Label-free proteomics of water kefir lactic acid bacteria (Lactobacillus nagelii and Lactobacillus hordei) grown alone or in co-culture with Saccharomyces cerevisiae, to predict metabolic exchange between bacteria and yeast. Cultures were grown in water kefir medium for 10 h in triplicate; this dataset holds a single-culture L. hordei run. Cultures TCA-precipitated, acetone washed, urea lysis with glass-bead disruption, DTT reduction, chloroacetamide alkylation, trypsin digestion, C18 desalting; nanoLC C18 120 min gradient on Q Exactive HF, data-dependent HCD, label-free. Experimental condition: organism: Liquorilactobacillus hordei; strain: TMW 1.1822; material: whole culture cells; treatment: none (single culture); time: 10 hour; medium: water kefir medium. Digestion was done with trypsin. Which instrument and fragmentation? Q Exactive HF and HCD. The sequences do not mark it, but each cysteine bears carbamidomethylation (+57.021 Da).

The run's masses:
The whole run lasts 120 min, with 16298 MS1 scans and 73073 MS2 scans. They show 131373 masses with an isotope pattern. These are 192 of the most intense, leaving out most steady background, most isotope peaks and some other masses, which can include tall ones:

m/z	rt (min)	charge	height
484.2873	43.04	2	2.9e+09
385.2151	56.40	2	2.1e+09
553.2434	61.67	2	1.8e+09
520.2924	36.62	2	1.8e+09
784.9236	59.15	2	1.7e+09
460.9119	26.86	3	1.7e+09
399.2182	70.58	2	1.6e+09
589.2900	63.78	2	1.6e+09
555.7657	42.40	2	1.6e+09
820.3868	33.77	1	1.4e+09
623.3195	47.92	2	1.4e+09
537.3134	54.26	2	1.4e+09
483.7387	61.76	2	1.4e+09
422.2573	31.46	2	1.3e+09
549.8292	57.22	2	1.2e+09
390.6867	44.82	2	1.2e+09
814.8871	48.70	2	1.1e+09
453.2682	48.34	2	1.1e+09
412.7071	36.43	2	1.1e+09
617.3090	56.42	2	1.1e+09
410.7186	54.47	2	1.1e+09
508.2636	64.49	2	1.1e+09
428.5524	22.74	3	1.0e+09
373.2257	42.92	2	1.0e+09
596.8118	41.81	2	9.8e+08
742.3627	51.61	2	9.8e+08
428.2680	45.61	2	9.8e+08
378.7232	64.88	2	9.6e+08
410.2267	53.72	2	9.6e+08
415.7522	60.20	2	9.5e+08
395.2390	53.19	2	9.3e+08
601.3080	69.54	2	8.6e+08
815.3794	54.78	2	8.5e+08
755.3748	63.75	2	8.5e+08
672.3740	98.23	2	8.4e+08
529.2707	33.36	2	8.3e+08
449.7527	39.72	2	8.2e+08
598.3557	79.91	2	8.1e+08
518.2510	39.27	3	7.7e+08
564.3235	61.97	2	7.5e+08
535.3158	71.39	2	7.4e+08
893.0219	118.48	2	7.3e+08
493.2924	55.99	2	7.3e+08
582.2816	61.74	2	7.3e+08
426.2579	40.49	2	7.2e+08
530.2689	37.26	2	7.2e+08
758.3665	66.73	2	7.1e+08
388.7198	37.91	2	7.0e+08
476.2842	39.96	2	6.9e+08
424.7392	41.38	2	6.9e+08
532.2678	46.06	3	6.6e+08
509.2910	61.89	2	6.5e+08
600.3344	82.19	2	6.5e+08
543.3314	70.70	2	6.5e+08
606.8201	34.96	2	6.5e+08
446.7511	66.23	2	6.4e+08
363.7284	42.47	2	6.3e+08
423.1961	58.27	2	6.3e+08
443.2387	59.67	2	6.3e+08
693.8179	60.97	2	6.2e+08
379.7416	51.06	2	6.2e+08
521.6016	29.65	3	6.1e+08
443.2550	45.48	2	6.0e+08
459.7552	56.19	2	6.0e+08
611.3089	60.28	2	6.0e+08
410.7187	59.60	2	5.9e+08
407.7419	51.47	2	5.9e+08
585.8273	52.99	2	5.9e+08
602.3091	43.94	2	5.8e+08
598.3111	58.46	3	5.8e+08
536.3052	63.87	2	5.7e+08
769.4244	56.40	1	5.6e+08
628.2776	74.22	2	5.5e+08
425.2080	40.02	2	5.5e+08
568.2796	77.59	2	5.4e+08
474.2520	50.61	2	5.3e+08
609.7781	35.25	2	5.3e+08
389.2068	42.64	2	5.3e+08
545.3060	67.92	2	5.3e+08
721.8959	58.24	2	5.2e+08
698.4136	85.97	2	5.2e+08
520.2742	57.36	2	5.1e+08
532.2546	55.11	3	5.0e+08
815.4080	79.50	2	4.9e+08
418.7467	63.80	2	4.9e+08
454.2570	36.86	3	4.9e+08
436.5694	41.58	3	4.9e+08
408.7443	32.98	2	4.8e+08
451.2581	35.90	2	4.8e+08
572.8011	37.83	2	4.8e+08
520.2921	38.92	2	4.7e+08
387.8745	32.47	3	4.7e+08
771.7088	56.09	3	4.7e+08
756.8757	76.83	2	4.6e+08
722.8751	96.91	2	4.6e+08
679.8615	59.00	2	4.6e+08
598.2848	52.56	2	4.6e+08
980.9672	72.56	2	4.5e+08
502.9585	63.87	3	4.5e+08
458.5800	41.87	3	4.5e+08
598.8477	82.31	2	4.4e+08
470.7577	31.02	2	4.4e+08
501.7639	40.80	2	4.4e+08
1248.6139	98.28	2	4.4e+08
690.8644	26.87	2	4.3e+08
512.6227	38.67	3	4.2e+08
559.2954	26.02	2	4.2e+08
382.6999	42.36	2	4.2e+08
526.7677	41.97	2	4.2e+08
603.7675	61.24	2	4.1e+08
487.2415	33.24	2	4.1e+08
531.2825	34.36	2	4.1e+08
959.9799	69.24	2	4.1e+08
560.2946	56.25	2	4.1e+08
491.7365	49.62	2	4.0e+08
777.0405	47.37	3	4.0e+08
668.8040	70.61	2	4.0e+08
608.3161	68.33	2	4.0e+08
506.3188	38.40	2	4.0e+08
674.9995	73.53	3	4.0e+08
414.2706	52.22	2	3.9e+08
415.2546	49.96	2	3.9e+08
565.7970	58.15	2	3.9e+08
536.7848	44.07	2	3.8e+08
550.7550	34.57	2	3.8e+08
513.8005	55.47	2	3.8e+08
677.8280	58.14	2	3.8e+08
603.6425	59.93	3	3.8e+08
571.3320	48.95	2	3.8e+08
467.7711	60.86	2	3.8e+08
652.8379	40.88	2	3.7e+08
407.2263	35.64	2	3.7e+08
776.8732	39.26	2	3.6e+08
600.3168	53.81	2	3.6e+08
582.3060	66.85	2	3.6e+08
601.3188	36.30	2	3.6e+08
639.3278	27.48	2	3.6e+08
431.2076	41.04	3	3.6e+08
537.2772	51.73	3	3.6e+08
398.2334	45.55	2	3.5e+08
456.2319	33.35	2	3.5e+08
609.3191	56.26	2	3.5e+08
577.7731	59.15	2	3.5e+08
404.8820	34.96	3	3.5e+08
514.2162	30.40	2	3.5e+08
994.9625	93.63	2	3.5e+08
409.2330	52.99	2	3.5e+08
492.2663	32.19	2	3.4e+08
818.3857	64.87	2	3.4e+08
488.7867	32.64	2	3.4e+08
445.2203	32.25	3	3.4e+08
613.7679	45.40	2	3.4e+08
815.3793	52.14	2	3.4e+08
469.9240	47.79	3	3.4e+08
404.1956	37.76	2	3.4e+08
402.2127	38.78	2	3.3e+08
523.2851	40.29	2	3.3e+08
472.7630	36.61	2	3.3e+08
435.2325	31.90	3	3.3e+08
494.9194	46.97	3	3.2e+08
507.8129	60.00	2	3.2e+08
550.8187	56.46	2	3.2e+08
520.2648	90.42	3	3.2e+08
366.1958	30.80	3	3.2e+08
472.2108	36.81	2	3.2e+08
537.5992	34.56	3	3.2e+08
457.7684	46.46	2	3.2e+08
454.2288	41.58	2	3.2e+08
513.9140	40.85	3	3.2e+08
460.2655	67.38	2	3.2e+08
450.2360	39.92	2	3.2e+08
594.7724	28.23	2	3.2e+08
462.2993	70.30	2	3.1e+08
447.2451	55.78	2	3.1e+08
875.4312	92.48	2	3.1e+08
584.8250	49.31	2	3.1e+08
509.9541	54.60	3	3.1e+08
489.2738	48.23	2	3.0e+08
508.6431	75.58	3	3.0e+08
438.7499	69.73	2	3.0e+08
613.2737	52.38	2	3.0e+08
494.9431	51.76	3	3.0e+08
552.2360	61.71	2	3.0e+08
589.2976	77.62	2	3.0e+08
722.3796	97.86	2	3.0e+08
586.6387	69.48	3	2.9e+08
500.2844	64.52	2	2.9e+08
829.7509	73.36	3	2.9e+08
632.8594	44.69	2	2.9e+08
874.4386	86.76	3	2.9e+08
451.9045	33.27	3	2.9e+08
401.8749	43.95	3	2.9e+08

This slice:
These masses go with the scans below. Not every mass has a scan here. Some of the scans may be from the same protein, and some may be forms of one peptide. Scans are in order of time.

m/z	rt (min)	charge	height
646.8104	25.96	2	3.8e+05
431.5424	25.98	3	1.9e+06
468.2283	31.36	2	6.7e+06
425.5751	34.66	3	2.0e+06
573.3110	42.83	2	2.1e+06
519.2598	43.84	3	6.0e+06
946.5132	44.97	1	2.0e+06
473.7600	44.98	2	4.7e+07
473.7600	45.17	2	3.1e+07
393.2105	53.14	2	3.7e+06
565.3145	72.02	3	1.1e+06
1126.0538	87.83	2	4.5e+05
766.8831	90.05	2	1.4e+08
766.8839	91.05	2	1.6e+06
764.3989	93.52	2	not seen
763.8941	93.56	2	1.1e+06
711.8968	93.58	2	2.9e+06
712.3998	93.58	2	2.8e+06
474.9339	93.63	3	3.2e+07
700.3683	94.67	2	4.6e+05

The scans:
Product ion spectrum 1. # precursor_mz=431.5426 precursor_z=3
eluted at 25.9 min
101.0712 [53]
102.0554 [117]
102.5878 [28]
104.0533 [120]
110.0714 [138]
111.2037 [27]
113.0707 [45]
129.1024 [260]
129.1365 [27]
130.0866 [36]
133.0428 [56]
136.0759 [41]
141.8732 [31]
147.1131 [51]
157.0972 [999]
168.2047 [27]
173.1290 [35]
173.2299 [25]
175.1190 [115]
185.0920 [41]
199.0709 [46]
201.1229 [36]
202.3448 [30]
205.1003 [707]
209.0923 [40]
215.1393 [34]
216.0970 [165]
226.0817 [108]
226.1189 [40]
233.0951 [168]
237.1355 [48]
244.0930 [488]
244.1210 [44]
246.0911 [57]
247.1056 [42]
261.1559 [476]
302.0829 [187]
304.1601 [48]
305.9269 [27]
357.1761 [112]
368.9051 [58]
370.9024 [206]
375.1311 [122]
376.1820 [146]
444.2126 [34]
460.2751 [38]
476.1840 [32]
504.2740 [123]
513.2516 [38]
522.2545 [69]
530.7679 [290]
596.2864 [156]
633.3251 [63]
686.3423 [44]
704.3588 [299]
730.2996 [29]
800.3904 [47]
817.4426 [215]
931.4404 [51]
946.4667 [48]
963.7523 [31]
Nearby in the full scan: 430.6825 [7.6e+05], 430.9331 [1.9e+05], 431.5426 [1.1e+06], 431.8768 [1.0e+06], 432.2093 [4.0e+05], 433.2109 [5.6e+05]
ID: TMNEIAEKN(deam)NK
Confidence in the match: high, 90%
Other contenders: TMNEIAEKNN(deam)K, very low, 5%
Peak identities under the best match: {"y1 +K": 147.1131, "y2 +N": 261.1559, "y3 +N(deam)": 376.1820, "y4 +K": 504.2740, "y5 +E": 633.3251, "y6 +A": 704.3588, "y7 +I": 817.4426, "y9^2+ +NE": 530.7679, "y10^2+ +M": 596.2864, "b2 +TM": 233.0951, "b4 +NE": 476.1840, "y1-H2O": 129.1024, "y1-NH3": 130.0866, "y6-H2O": 686.3423, "y9-NH3^2+": 522.2545, "a2": 205.1003, "internal-NE-CO": 216.0970, "internal-NE-H2O": 226.0817, "internal-NE": 244.0930, "internal-MN": 246.0911, "internal-NEI": 357.1761, "internal-MNE": 375.1311, "internal-AEKN(deam)": 444.2126, "Imm-E": 102.0554, "Imm-M": 104.0533}

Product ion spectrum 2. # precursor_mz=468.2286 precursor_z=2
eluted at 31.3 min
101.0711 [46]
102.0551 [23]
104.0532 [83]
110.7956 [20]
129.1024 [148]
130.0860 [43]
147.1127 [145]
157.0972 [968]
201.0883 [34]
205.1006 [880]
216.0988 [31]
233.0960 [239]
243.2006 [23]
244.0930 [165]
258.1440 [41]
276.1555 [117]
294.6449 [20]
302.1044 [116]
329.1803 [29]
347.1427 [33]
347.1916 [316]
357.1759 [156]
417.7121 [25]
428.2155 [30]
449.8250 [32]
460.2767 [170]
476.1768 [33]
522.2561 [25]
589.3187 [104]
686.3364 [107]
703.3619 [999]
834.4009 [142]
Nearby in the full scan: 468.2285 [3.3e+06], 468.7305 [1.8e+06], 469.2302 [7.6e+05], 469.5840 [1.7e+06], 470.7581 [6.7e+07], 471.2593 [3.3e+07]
Compared with scan 1, this peptide measures about 357.16 Da lighter. Recurring here: that scan's b2, b4 and y1. Moved by the same mass: scan 1's y5 to 276.1555 (y2 here), y6 to 347.1916 (y3 here), y7 to 460.2767 (y4 here).
ID: TMNEIAEK
Confidence in the match: very high, 99%
Peak identities: {"y1 +K": 147.1127, "y2 +E": 276.1555, "y3 +A": 347.1916, "y4 +I": 460.2767, "y5 +E": 589.3187, "y6 +N": 703.3619, "y7 +M": 834.4009, "b2 +TM": 233.0960, "b3 +N": 347.1427, "b4 +E": 476.1768, "y1-H2O": 129.1024, "y1-NH3": 130.0860, "y2-H2O": 258.1440, "y3-H2O": 329.1803, "y6-NH3": 686.3364, "a2": 205.1006, "internal-AE": 201.0883, "internal-NE-CO": 216.0988, "internal-NE": 244.0930, "internal-NEI": 357.1759, "internal-NEIA": 428.2155, "Imm-E": 102.0551, "Imm-M": 104.0532}

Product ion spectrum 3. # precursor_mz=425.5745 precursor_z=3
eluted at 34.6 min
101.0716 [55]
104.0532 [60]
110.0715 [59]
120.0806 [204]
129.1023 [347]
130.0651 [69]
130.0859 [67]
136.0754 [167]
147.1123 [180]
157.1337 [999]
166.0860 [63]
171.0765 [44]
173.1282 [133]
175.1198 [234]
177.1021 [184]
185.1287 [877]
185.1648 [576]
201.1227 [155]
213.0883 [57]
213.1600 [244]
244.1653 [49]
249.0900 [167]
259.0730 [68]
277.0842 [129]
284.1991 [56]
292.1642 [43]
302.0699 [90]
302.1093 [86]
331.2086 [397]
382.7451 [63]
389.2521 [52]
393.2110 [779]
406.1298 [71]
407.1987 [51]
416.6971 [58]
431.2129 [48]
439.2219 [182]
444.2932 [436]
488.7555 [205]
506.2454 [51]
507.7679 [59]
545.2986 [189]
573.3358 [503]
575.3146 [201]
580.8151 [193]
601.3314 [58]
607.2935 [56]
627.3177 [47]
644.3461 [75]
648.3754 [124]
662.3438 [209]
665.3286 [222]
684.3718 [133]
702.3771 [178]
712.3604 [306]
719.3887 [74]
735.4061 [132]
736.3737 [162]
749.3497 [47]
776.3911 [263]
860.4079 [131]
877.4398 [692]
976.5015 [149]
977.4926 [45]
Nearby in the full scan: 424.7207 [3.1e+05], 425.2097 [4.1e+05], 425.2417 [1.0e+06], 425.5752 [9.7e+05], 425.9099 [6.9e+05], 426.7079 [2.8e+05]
ID: IALVTNSGENKK isolated at M+1
Confidence in the match: very high, 99%
Peak identities: {"y1 +K": 147.1123, "y3 +NK": 389.2521, "y5 +GE": 575.3146, "y6 +S": 662.3438, "y7 +N": 776.3911, "y8 +T": 877.4398, "y8^2+": 439.2219, "y9 +V": 976.5015, "y9^2+": 488.7555, "y10^2+ +L": 545.2986, "y11^2+ +A": 580.8151, "b2 +IA": 185.1287, "y1-H2O": 129.1023, "y1-NH3": 130.0859, "y6-H2O": 644.3461, "y8-NH3": 860.4079, "a2": 157.1337, "internal-ALV": 284.1991}

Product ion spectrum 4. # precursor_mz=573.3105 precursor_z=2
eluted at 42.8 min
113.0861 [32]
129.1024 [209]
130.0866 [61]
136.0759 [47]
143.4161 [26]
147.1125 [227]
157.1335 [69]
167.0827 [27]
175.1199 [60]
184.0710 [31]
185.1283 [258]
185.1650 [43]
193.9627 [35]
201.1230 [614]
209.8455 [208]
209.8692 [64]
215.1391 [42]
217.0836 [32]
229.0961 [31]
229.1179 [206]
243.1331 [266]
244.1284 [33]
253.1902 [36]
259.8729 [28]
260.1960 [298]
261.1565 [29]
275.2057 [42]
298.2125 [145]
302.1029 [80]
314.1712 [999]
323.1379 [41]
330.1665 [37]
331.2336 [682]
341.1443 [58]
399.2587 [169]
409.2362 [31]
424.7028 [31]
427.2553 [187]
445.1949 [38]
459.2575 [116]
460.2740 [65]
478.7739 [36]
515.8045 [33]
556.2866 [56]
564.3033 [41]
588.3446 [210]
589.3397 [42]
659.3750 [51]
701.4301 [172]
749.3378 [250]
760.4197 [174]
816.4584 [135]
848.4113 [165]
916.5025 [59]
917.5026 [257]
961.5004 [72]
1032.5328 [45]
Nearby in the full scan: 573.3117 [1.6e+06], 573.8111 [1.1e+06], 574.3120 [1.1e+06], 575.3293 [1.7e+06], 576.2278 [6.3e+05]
ID: IALVTNSGENK
Confidence in the match: high, 95%
Peak identities: {"y1 +K": 147.1125, "y2 +N": 261.1565, "y7": 749.3378, "y8 +V": 848.4113, "y8^2+": 424.7028, "y9 +L": 961.5004, "y10 +A": 1032.5328, "b2 +IA": 185.1283, "b3 +L": 298.2125, "y1-H2O": 129.1024, "y1-NH3": 130.0866, "y2-NH3": 244.1284, "a2": 157.1335, "parent-H2O^2+": 564.3033}

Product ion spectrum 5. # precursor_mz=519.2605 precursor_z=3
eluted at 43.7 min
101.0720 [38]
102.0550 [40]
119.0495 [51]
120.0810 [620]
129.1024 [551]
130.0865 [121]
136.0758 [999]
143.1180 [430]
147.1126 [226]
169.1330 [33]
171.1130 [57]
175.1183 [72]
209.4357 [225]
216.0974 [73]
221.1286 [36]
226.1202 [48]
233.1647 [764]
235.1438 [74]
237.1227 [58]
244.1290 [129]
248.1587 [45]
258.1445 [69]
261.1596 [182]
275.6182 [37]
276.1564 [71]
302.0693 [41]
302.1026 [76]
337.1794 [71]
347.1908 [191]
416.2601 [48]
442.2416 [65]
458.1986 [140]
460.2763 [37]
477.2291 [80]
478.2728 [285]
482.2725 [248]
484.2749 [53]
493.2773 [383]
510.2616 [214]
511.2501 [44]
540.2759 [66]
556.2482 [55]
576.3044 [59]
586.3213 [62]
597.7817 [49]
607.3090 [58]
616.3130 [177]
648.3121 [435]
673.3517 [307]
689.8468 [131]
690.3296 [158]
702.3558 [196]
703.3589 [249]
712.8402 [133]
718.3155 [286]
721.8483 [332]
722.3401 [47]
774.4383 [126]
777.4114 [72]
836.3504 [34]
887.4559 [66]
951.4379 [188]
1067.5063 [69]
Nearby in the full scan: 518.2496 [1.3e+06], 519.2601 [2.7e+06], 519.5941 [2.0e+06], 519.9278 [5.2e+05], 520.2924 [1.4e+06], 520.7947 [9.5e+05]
Against scan 2, the neutral mass is about 620.32 Da heavier. Shared peaks include scan 2's y1, y2, y3, y4 and y6.
ID: IFTDKTM(ox)NEIAEK
Confidence in the match: very high, 99%
Peak identities: {"y1 +K": 147.1126, "y2 +E": 276.1564, "y3 +A": 347.1908, "y4 +I": 460.2763, "y6 +NE": 703.3589, "y8 +TM(ox)": 951.4379, "y9^2+ +K": 540.2759, "y10^2+ +D": 597.7817, "y11^2+ +T": 648.3121, "y12^2+ +F": 721.8483, "b2 +IF": 261.1596, "b4 +TD": 477.2291, "y1-H2O": 129.1024, "y1-NH3": 130.0865, "y2-H2O": 258.1445, "y11-CH4SO^2+": 616.3130, "y12-CH4SO^2+": 689.8468, "y12-H2O^2+": 712.8402, "a2": 233.1647, "Imm-E": 102.0550, "Imm-F": 120.0810}

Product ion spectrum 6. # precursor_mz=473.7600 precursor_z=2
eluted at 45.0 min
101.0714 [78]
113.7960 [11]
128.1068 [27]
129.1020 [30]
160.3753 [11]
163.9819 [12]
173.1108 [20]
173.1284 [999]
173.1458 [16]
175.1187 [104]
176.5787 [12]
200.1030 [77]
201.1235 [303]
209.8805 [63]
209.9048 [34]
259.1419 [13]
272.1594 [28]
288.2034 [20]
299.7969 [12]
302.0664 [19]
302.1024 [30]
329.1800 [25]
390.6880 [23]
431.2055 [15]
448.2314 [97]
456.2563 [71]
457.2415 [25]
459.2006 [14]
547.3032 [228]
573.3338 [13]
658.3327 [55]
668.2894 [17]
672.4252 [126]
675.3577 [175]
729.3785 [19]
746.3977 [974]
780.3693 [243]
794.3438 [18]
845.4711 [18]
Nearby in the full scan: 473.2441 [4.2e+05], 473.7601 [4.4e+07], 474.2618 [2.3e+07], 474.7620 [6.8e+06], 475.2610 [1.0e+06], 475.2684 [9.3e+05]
ID: TVAQVCLR
Confidence in the match: very high, 99%
Peak identities: {"y1 +R": 175.1187, "y2 +L": 288.2034, "y3 +C": 448.2314, "y4 +V": 547.3032, "y5 +Q": 675.3577, "y6 +A": 746.3977, "y7 +V": 845.4711, "b2 +TV": 201.1235, "b3 +A": 272.1594, "y3-NH3": 431.2055, "y5-NH3": 658.3327, "y6-NH3": 729.3785, "a2": 173.1284, "internal-AQ": 200.1030, "internal-AQVC": 459.2006, "Imm-Q": 101.0714}

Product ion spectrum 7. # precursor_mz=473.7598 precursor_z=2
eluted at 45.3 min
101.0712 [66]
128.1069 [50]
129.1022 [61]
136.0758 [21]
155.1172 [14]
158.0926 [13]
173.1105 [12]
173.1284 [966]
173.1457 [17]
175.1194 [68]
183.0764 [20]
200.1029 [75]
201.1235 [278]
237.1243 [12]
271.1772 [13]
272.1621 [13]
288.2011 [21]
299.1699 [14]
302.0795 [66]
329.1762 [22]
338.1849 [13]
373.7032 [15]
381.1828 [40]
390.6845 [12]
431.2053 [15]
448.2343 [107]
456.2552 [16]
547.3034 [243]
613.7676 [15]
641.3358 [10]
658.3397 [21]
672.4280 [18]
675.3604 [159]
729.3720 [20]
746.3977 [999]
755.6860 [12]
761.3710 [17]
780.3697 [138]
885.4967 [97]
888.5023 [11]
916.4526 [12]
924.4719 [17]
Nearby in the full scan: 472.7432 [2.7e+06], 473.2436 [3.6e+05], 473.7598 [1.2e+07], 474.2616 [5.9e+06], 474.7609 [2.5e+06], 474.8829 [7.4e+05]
Same precursor as scan 6 and at about the same time. Recurring here: that scan's b2, b3, y1, y2, y3, y4, y5 and y6.
ID: TVAQVCLR
Confidence in the match: very high, 99%
Peak identities: {"y1 +R": 175.1194, "y2 +L": 288.2011, "y3 +C": 448.2343, "y4 +V": 547.3034, "y5 +Q": 675.3604, "y5^2+": 338.1849, "y6 +A": 746.3977, "y6^2+": 373.7032, "b2 +TV": 201.1235, "b3 +A": 272.1621, "y1-NH3": 158.0926, "y2-NH3": 271.1772, "y3-NH3": 431.2053, "y5-NH3": 658.3397, "y6-NH3": 729.3720, "a2": 173.1284, "internal-AQ": 200.1029, "internal-VAQ": 299.1699, "Imm-Q": 101.0712}

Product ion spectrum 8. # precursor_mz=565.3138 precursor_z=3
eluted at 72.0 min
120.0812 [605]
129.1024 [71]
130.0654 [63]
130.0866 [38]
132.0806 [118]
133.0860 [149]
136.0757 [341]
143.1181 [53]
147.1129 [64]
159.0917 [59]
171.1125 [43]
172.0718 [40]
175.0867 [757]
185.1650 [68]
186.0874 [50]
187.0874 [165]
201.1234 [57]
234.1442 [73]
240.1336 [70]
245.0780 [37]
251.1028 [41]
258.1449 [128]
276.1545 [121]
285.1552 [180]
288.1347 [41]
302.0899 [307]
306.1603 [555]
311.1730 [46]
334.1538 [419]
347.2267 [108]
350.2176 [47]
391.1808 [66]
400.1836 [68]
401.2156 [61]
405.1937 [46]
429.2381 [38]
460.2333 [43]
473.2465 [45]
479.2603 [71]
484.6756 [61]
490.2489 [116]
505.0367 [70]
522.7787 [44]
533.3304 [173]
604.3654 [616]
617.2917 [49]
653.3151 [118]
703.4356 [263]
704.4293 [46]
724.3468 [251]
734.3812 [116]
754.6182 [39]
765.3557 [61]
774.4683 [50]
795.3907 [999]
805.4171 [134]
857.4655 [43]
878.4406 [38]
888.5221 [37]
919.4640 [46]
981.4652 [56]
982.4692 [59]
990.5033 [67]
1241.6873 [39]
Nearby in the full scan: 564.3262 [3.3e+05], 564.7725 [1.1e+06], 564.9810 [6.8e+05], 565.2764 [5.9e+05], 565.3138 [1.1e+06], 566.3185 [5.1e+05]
ID: LVHEPSAANAVASVISK isolated at M+1
Confidence in the match: very high, 99%
Peak identities: {"y1 +K": 147.1129, "y2 +S": 234.1442, "y3 +I": 347.2267, "y5 +SV": 533.3304, "y6 +A": 604.3654, "y7 +V": 703.4356, "y8 +A": 774.4683, "y9 +N": 888.5221, "b3 +LVH": 350.2176, "b4 +E": 479.2603, "b4^2+": 240.1336, "b7 +PSA": 734.3812, "b8 +A": 805.4171, "b9 +N": 919.4640, "b9^2+": 460.2333, "b10 +A": 990.5033, "y1-H2O": 129.1024, "y1-NH3": 130.0866, "a2": 185.1650, "internal-VAS": 258.1449, "internal-NAV": 285.1552}

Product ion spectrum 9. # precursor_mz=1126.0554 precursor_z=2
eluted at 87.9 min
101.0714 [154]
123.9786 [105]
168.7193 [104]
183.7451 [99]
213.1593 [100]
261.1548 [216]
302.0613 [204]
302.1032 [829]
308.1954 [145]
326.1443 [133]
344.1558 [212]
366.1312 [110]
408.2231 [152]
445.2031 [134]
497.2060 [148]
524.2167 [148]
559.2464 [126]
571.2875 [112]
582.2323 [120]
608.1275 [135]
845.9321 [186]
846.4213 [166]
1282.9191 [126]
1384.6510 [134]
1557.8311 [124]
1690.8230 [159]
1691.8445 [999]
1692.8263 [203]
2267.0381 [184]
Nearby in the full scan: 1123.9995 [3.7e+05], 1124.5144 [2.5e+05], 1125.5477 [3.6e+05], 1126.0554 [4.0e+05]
ID: TNQTNPPISAQSYYIYFNK isolated at M+2
Confidence in the match: moderate, 75%
Other contenders: TNQTNPPISAQ(deam)SYYIYFNK isolated at M+1, very low, 15%
Peak identities under the best match: {"y2 +NK": 261.1548, "y3 +F": 408.2231, "y4 +Y": 571.2875, "y14^2+": 845.9321, "b3 +TNQ": 344.1558, "b4 +T": 445.2031, "b5 +N": 559.2464, "b3-H2O": 326.1443, "b13-H2O": 1384.6510, "internal-PPI": 308.1954, "Imm-Q": 101.0714}

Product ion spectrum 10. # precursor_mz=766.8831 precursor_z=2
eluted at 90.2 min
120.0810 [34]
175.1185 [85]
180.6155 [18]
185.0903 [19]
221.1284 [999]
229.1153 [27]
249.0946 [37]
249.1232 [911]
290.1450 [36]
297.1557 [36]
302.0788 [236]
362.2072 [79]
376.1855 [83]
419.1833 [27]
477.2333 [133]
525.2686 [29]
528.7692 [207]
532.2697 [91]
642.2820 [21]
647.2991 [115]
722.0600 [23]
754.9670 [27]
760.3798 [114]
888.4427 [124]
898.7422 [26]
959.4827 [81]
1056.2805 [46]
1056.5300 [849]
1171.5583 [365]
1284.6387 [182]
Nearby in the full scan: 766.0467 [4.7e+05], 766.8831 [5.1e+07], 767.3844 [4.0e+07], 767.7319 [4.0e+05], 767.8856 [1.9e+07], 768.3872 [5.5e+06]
ID: TFIDPAQLDLEDR
Confidence in the match: very high, 99%
Peak identities: {"y1 +R": 175.1185, "y2 +D": 290.1450, "y3 +E": 419.1833, "y4 +L": 532.2697, "y5 +D": 647.2991, "y6 +L": 760.3798, "y7 +Q": 888.4427, "y8 +A": 959.4827, "y9 +P": 1056.5300, "y9^2+": 528.7692, "y10 +D": 1171.5583, "y11 +I": 1284.6387, "b2 +TF": 249.1232, "b3 +I": 362.2072, "b4 +D": 477.2333, "a2": 221.1284, "internal-PAQ": 297.1557, "internal-FID": 376.1855, "internal-PAQLD": 525.2686, "Imm-F": 120.0810}

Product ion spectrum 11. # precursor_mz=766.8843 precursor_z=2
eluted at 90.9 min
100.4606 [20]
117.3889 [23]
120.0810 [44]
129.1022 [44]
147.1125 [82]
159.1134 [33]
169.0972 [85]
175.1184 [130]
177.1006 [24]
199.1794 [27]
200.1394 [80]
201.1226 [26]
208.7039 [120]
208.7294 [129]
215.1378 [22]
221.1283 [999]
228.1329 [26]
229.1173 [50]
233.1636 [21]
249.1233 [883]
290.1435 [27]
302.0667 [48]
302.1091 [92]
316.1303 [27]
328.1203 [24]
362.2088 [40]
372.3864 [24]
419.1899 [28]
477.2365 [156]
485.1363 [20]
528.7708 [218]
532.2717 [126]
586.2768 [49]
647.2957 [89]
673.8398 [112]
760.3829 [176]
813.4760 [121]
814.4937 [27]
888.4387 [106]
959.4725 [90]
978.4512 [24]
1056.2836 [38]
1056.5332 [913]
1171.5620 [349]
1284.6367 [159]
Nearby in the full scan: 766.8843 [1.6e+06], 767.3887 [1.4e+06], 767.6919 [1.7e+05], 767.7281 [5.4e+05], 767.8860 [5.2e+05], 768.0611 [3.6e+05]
Same precursor as scan 10. The peaks in common include scan 10's y5, y6, y7, y8, y9, y9^2+, y10 and y11.
ID: TFIDPAQLDLEDR
Confidence in the match: very high, 99%
Peak identities: {"y1 +R": 175.1184, "y2 +D": 290.1435, "y3 +E": 419.1899, "y4 +L": 532.2717, "y5 +D": 647.2957, "y6 +L": 760.3829, "y7 +Q": 888.4387, "y8 +A": 959.4725, "y9 +P": 1056.5332, "y9^2+": 528.7708, "y10 +D": 1171.5620, "y10^2+": 586.2768, "y11 +I": 1284.6367, "b2 +TF": 249.1233, "b3 +I": 362.2088, "b4 +D": 477.2365, "a2": 221.1283, "internal-PA": 169.0972, "internal-ID-CO": 201.1226, "internal-ID": 229.1173, "Imm-F": 120.0810}

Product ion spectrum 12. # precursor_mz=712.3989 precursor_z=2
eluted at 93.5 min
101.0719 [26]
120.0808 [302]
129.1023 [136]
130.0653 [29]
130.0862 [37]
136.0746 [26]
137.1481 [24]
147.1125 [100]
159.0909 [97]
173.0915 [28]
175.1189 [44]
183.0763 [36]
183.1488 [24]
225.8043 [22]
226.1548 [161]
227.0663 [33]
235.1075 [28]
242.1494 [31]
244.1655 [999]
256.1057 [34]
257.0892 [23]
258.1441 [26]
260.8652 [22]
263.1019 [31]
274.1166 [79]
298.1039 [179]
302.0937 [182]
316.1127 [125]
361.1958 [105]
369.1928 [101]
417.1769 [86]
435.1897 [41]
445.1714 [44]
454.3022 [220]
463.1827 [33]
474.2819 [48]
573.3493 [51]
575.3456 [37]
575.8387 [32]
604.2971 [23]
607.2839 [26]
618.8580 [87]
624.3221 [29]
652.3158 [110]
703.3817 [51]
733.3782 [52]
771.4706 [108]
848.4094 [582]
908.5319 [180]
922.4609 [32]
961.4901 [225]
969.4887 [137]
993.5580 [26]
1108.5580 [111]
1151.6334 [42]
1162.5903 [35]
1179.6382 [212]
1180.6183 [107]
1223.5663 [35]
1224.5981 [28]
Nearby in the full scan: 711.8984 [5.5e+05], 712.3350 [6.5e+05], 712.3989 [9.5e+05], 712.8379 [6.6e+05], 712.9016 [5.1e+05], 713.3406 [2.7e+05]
ID: WSLQHGFLPLPK isolated at M+1
Confidence in the match: very high, 99%
Peak identities: {"y1 +K": 147.1125, "y2 +P": 244.1655, "y4 +PL": 454.3022, "y7 +GFL": 771.4706, "y8 +H": 908.5319, "y10^2+ +LQ": 575.3456, "y11^2+ +S": 618.8580, "b2 +WS": 274.1166, "b5 +LQH": 652.3158, "b8 +GFL": 969.4887, "b10 +PL": 1179.6382, "y1-H2O": 129.1023, "y1-NH3": 130.0862, "y2-H2O": 226.1548, "b2-H2O": 256.1057, "b3-H2O": 369.1928, "b10-NH3": 1162.5903, "a5": 624.3221, "a10": 1151.6334, "parent-NH3^2+": 703.3817, "internal-LQ": 242.1494, "Imm-Q": 101.0719, "Imm-F": 120.0808, "Imm-W": 159.0909}

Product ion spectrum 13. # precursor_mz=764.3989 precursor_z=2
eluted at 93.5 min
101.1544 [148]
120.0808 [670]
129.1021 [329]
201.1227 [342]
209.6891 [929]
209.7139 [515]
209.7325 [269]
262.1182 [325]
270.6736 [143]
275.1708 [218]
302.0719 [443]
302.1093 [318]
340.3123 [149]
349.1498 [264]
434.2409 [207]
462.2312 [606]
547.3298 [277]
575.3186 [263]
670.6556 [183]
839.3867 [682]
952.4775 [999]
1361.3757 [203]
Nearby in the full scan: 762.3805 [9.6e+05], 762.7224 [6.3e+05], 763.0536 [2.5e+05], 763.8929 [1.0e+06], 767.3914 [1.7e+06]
ID: LSFNILGQDYTKQ isolated at M+1
Confidence in the match: high, 90%
Peak identities: {"y2 +KQ": 275.1708, "y7": 839.3867, "y8 +L": 952.4775, "b2 +LS": 201.1227, "b4 +FN": 462.2312, "b5 +I": 575.3186, "a4": 434.2409, "internal-FN": 262.1182, "internal-SFN": 349.1498, "Imm-F": 120.0808}

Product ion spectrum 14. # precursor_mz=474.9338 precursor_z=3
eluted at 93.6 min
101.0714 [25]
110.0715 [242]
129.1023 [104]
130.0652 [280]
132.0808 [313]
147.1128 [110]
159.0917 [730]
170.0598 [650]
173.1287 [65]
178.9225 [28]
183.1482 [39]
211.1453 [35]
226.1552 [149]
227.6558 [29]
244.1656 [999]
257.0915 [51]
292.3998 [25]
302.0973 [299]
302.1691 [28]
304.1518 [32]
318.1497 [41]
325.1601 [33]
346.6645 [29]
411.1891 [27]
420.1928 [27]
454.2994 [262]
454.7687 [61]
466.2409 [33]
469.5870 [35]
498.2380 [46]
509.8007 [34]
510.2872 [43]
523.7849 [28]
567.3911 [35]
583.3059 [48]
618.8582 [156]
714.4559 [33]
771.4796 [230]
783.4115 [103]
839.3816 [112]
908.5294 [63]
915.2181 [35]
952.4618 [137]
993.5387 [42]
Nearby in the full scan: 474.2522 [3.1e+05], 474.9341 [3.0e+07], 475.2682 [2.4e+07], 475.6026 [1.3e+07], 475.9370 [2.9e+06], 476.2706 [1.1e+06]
ID: WSLQHGFLPLPK
Confidence in the match: very high, 99%
Peak identities: {"y1 +K": 147.1128, "y2 +P": 244.1656, "y4 +PL": 454.2994, "y4^2+": 227.6558, "y5 +L": 567.3911, "y6 +F": 714.4559, "y7 +G": 771.4796, "y8 +H": 908.5294, "y8^2+": 454.7687, "y11^2+ +SLQ": 618.8582, "y1-H2O": 129.1023, "y2-H2O": 226.1552, "y9-NH3^2+": 510.2872, "b4-NH3": 498.2380, "b5-NH3^2+": 318.1497, "b6-NH3^2+": 346.6645, "b7-NH3": 839.3816, "b7-NH3^2+": 420.1928, "b8-NH3": 952.4618, "internal-LP-CO": 183.1482, "internal-LP": 211.1453, "internal-SLQH": 466.2409, "Imm-Q": 101.0714, "Imm-H": 110.0715, "Imm-W": 159.0917}

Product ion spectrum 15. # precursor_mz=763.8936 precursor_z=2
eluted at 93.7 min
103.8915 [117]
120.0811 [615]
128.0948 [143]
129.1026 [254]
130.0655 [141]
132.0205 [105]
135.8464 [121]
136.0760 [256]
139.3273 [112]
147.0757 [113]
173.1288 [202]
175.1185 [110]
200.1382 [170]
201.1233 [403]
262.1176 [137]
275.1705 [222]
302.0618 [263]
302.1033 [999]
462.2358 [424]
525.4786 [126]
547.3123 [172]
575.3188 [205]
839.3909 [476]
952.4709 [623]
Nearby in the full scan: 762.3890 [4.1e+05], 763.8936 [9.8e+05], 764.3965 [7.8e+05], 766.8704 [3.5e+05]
ID: LSFNILGQDYTKQ
Confidence in the match: very high, 99%
Peak identities: {"y1 +Q": 147.0757, "y2 +K": 275.1705, "y7": 839.3909, "y8 +L": 952.4709, "b2 +LS": 201.1233, "b4 +FN": 462.2358, "b5 +I": 575.3188, "a2": 173.1288, "internal-FN": 262.1176, "Imm-F": 120.0811, "Imm-Y": 136.0760}

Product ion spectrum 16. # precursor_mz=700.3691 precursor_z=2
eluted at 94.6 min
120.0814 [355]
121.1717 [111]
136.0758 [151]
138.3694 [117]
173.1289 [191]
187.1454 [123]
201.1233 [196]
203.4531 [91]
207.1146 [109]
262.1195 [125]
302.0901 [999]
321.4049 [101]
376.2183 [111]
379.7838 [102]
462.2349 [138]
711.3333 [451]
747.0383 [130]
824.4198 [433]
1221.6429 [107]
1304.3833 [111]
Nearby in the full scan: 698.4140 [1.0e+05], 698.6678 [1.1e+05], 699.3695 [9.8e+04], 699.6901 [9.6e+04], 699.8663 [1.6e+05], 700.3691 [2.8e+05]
ID: LSFNILGQDYTK isolated at M+1
Confidence in the match: high, 90%
Peak identities: {"y6": 711.3333, "y7 +L": 824.4198, "b2 +LS": 201.1233, "b4 +FN": 462.2349, "a2": 173.1289, "internal-FN": 262.1195, "Imm-F": 120.0814, "Imm-Y": 136.0758}

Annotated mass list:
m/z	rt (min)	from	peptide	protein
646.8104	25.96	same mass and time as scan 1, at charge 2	TMNEIAEKN(deam)NK (site uncertain)	2,5-diketo-D-gluconic acid reductase (A0A3S6QRQ7)
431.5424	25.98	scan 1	TMNEIAEKN(deam)NK (site uncertain)	2,5-diketo-D-gluconic acid reductase (A0A3S6QRQ7)
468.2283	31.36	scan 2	TMNEIAEK	2,5-diketo-D-gluconic acid reductase (A0A3S6QRQ7)
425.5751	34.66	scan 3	IALVTNSGENKK isolated at M+1	Solute-binding protein family 3/N-terminal domain-containing protein (A0A3S6QMG3)
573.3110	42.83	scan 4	IALVTNSGENK	Solute-binding protein family 3/N-terminal domain-containing protein (A0A3S6QMG3)
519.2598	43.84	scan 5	IFTDKTM(ox)NEIAEK	2,5-diketo-D-gluconic acid reductase (A0A3S6QRQ7)
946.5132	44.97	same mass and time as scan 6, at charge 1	TVAQVCLR	2,5-diketo-D-gluconic acid reductase (A0A3S6QRQ7)
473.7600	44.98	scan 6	TVAQVCLR	2,5-diketo-D-gluconic acid reductase (A0A3S6QRQ7)
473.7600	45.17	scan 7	TVAQVCLR	2,5-diketo-D-gluconic acid reductase (A0A3S6QRQ7)
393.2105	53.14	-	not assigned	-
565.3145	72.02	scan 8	LVHEPSAANAVASVISK isolated at M+1	Solute-binding protein family 3/N-terminal domain-containing protein (A0A3S6QMG3)
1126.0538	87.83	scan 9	TNQTNPPISAQSYYIYFNK isolated at M+2 (uncertain)	Solute-binding protein family 3/N-terminal domain-containing protein (A0A3S6QMG3)
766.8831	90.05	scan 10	TFIDPAQLDLEDR	rpsE
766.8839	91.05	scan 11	TFIDPAQLDLEDR	rpsE
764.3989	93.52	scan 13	LSFNILGQDYTKQ isolated at M+1	Solute-binding protein family 3/N-terminal domain-containing protein (A0A3S6QMG3)
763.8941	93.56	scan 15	LSFNILGQDYTKQ	Solute-binding protein family 3/N-terminal domain-containing protein (A0A3S6QMG3)
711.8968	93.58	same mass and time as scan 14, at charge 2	WSLQHGFLPLPK	2,5-diketo-D-gluconic acid reductase (A0A3S6QRQ7)
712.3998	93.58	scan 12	WSLQHGFLPLPK isolated at M+1	2,5-diketo-D-gluconic acid reductase (A0A3S6QRQ7)
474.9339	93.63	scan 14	WSLQHGFLPLPK	2,5-diketo-D-gluconic acid reductase (A0A3S6QRQ7)
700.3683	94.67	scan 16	LSFNILGQDYTK isolated at M+1	Solute-binding protein family 3/N-terminal domain-containing protein (A0A3S6QMG3)

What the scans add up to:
- Scans 1, 2, 5, 6, 7, 12 and 14: 5 peptides of 2,5-diketo-D-gluconic acid reductase (BSQ49_11720, A0A3S6QRQ7, Liquorilactobacillus hordei). These scans cover residues 205-240 of its 284 residues.
- Scans 3, 4, 8, 9, 13, 15 and 16: 6 peptides of Solute-binding protein family 3/N-terminal domain-containing protein (BSQ49_02325, A0A3S6QMG3, Liquorilactobacillus hordei). These scans cover residues 41-52, 157-173, 201-219 and 239-251 of its 251 residues.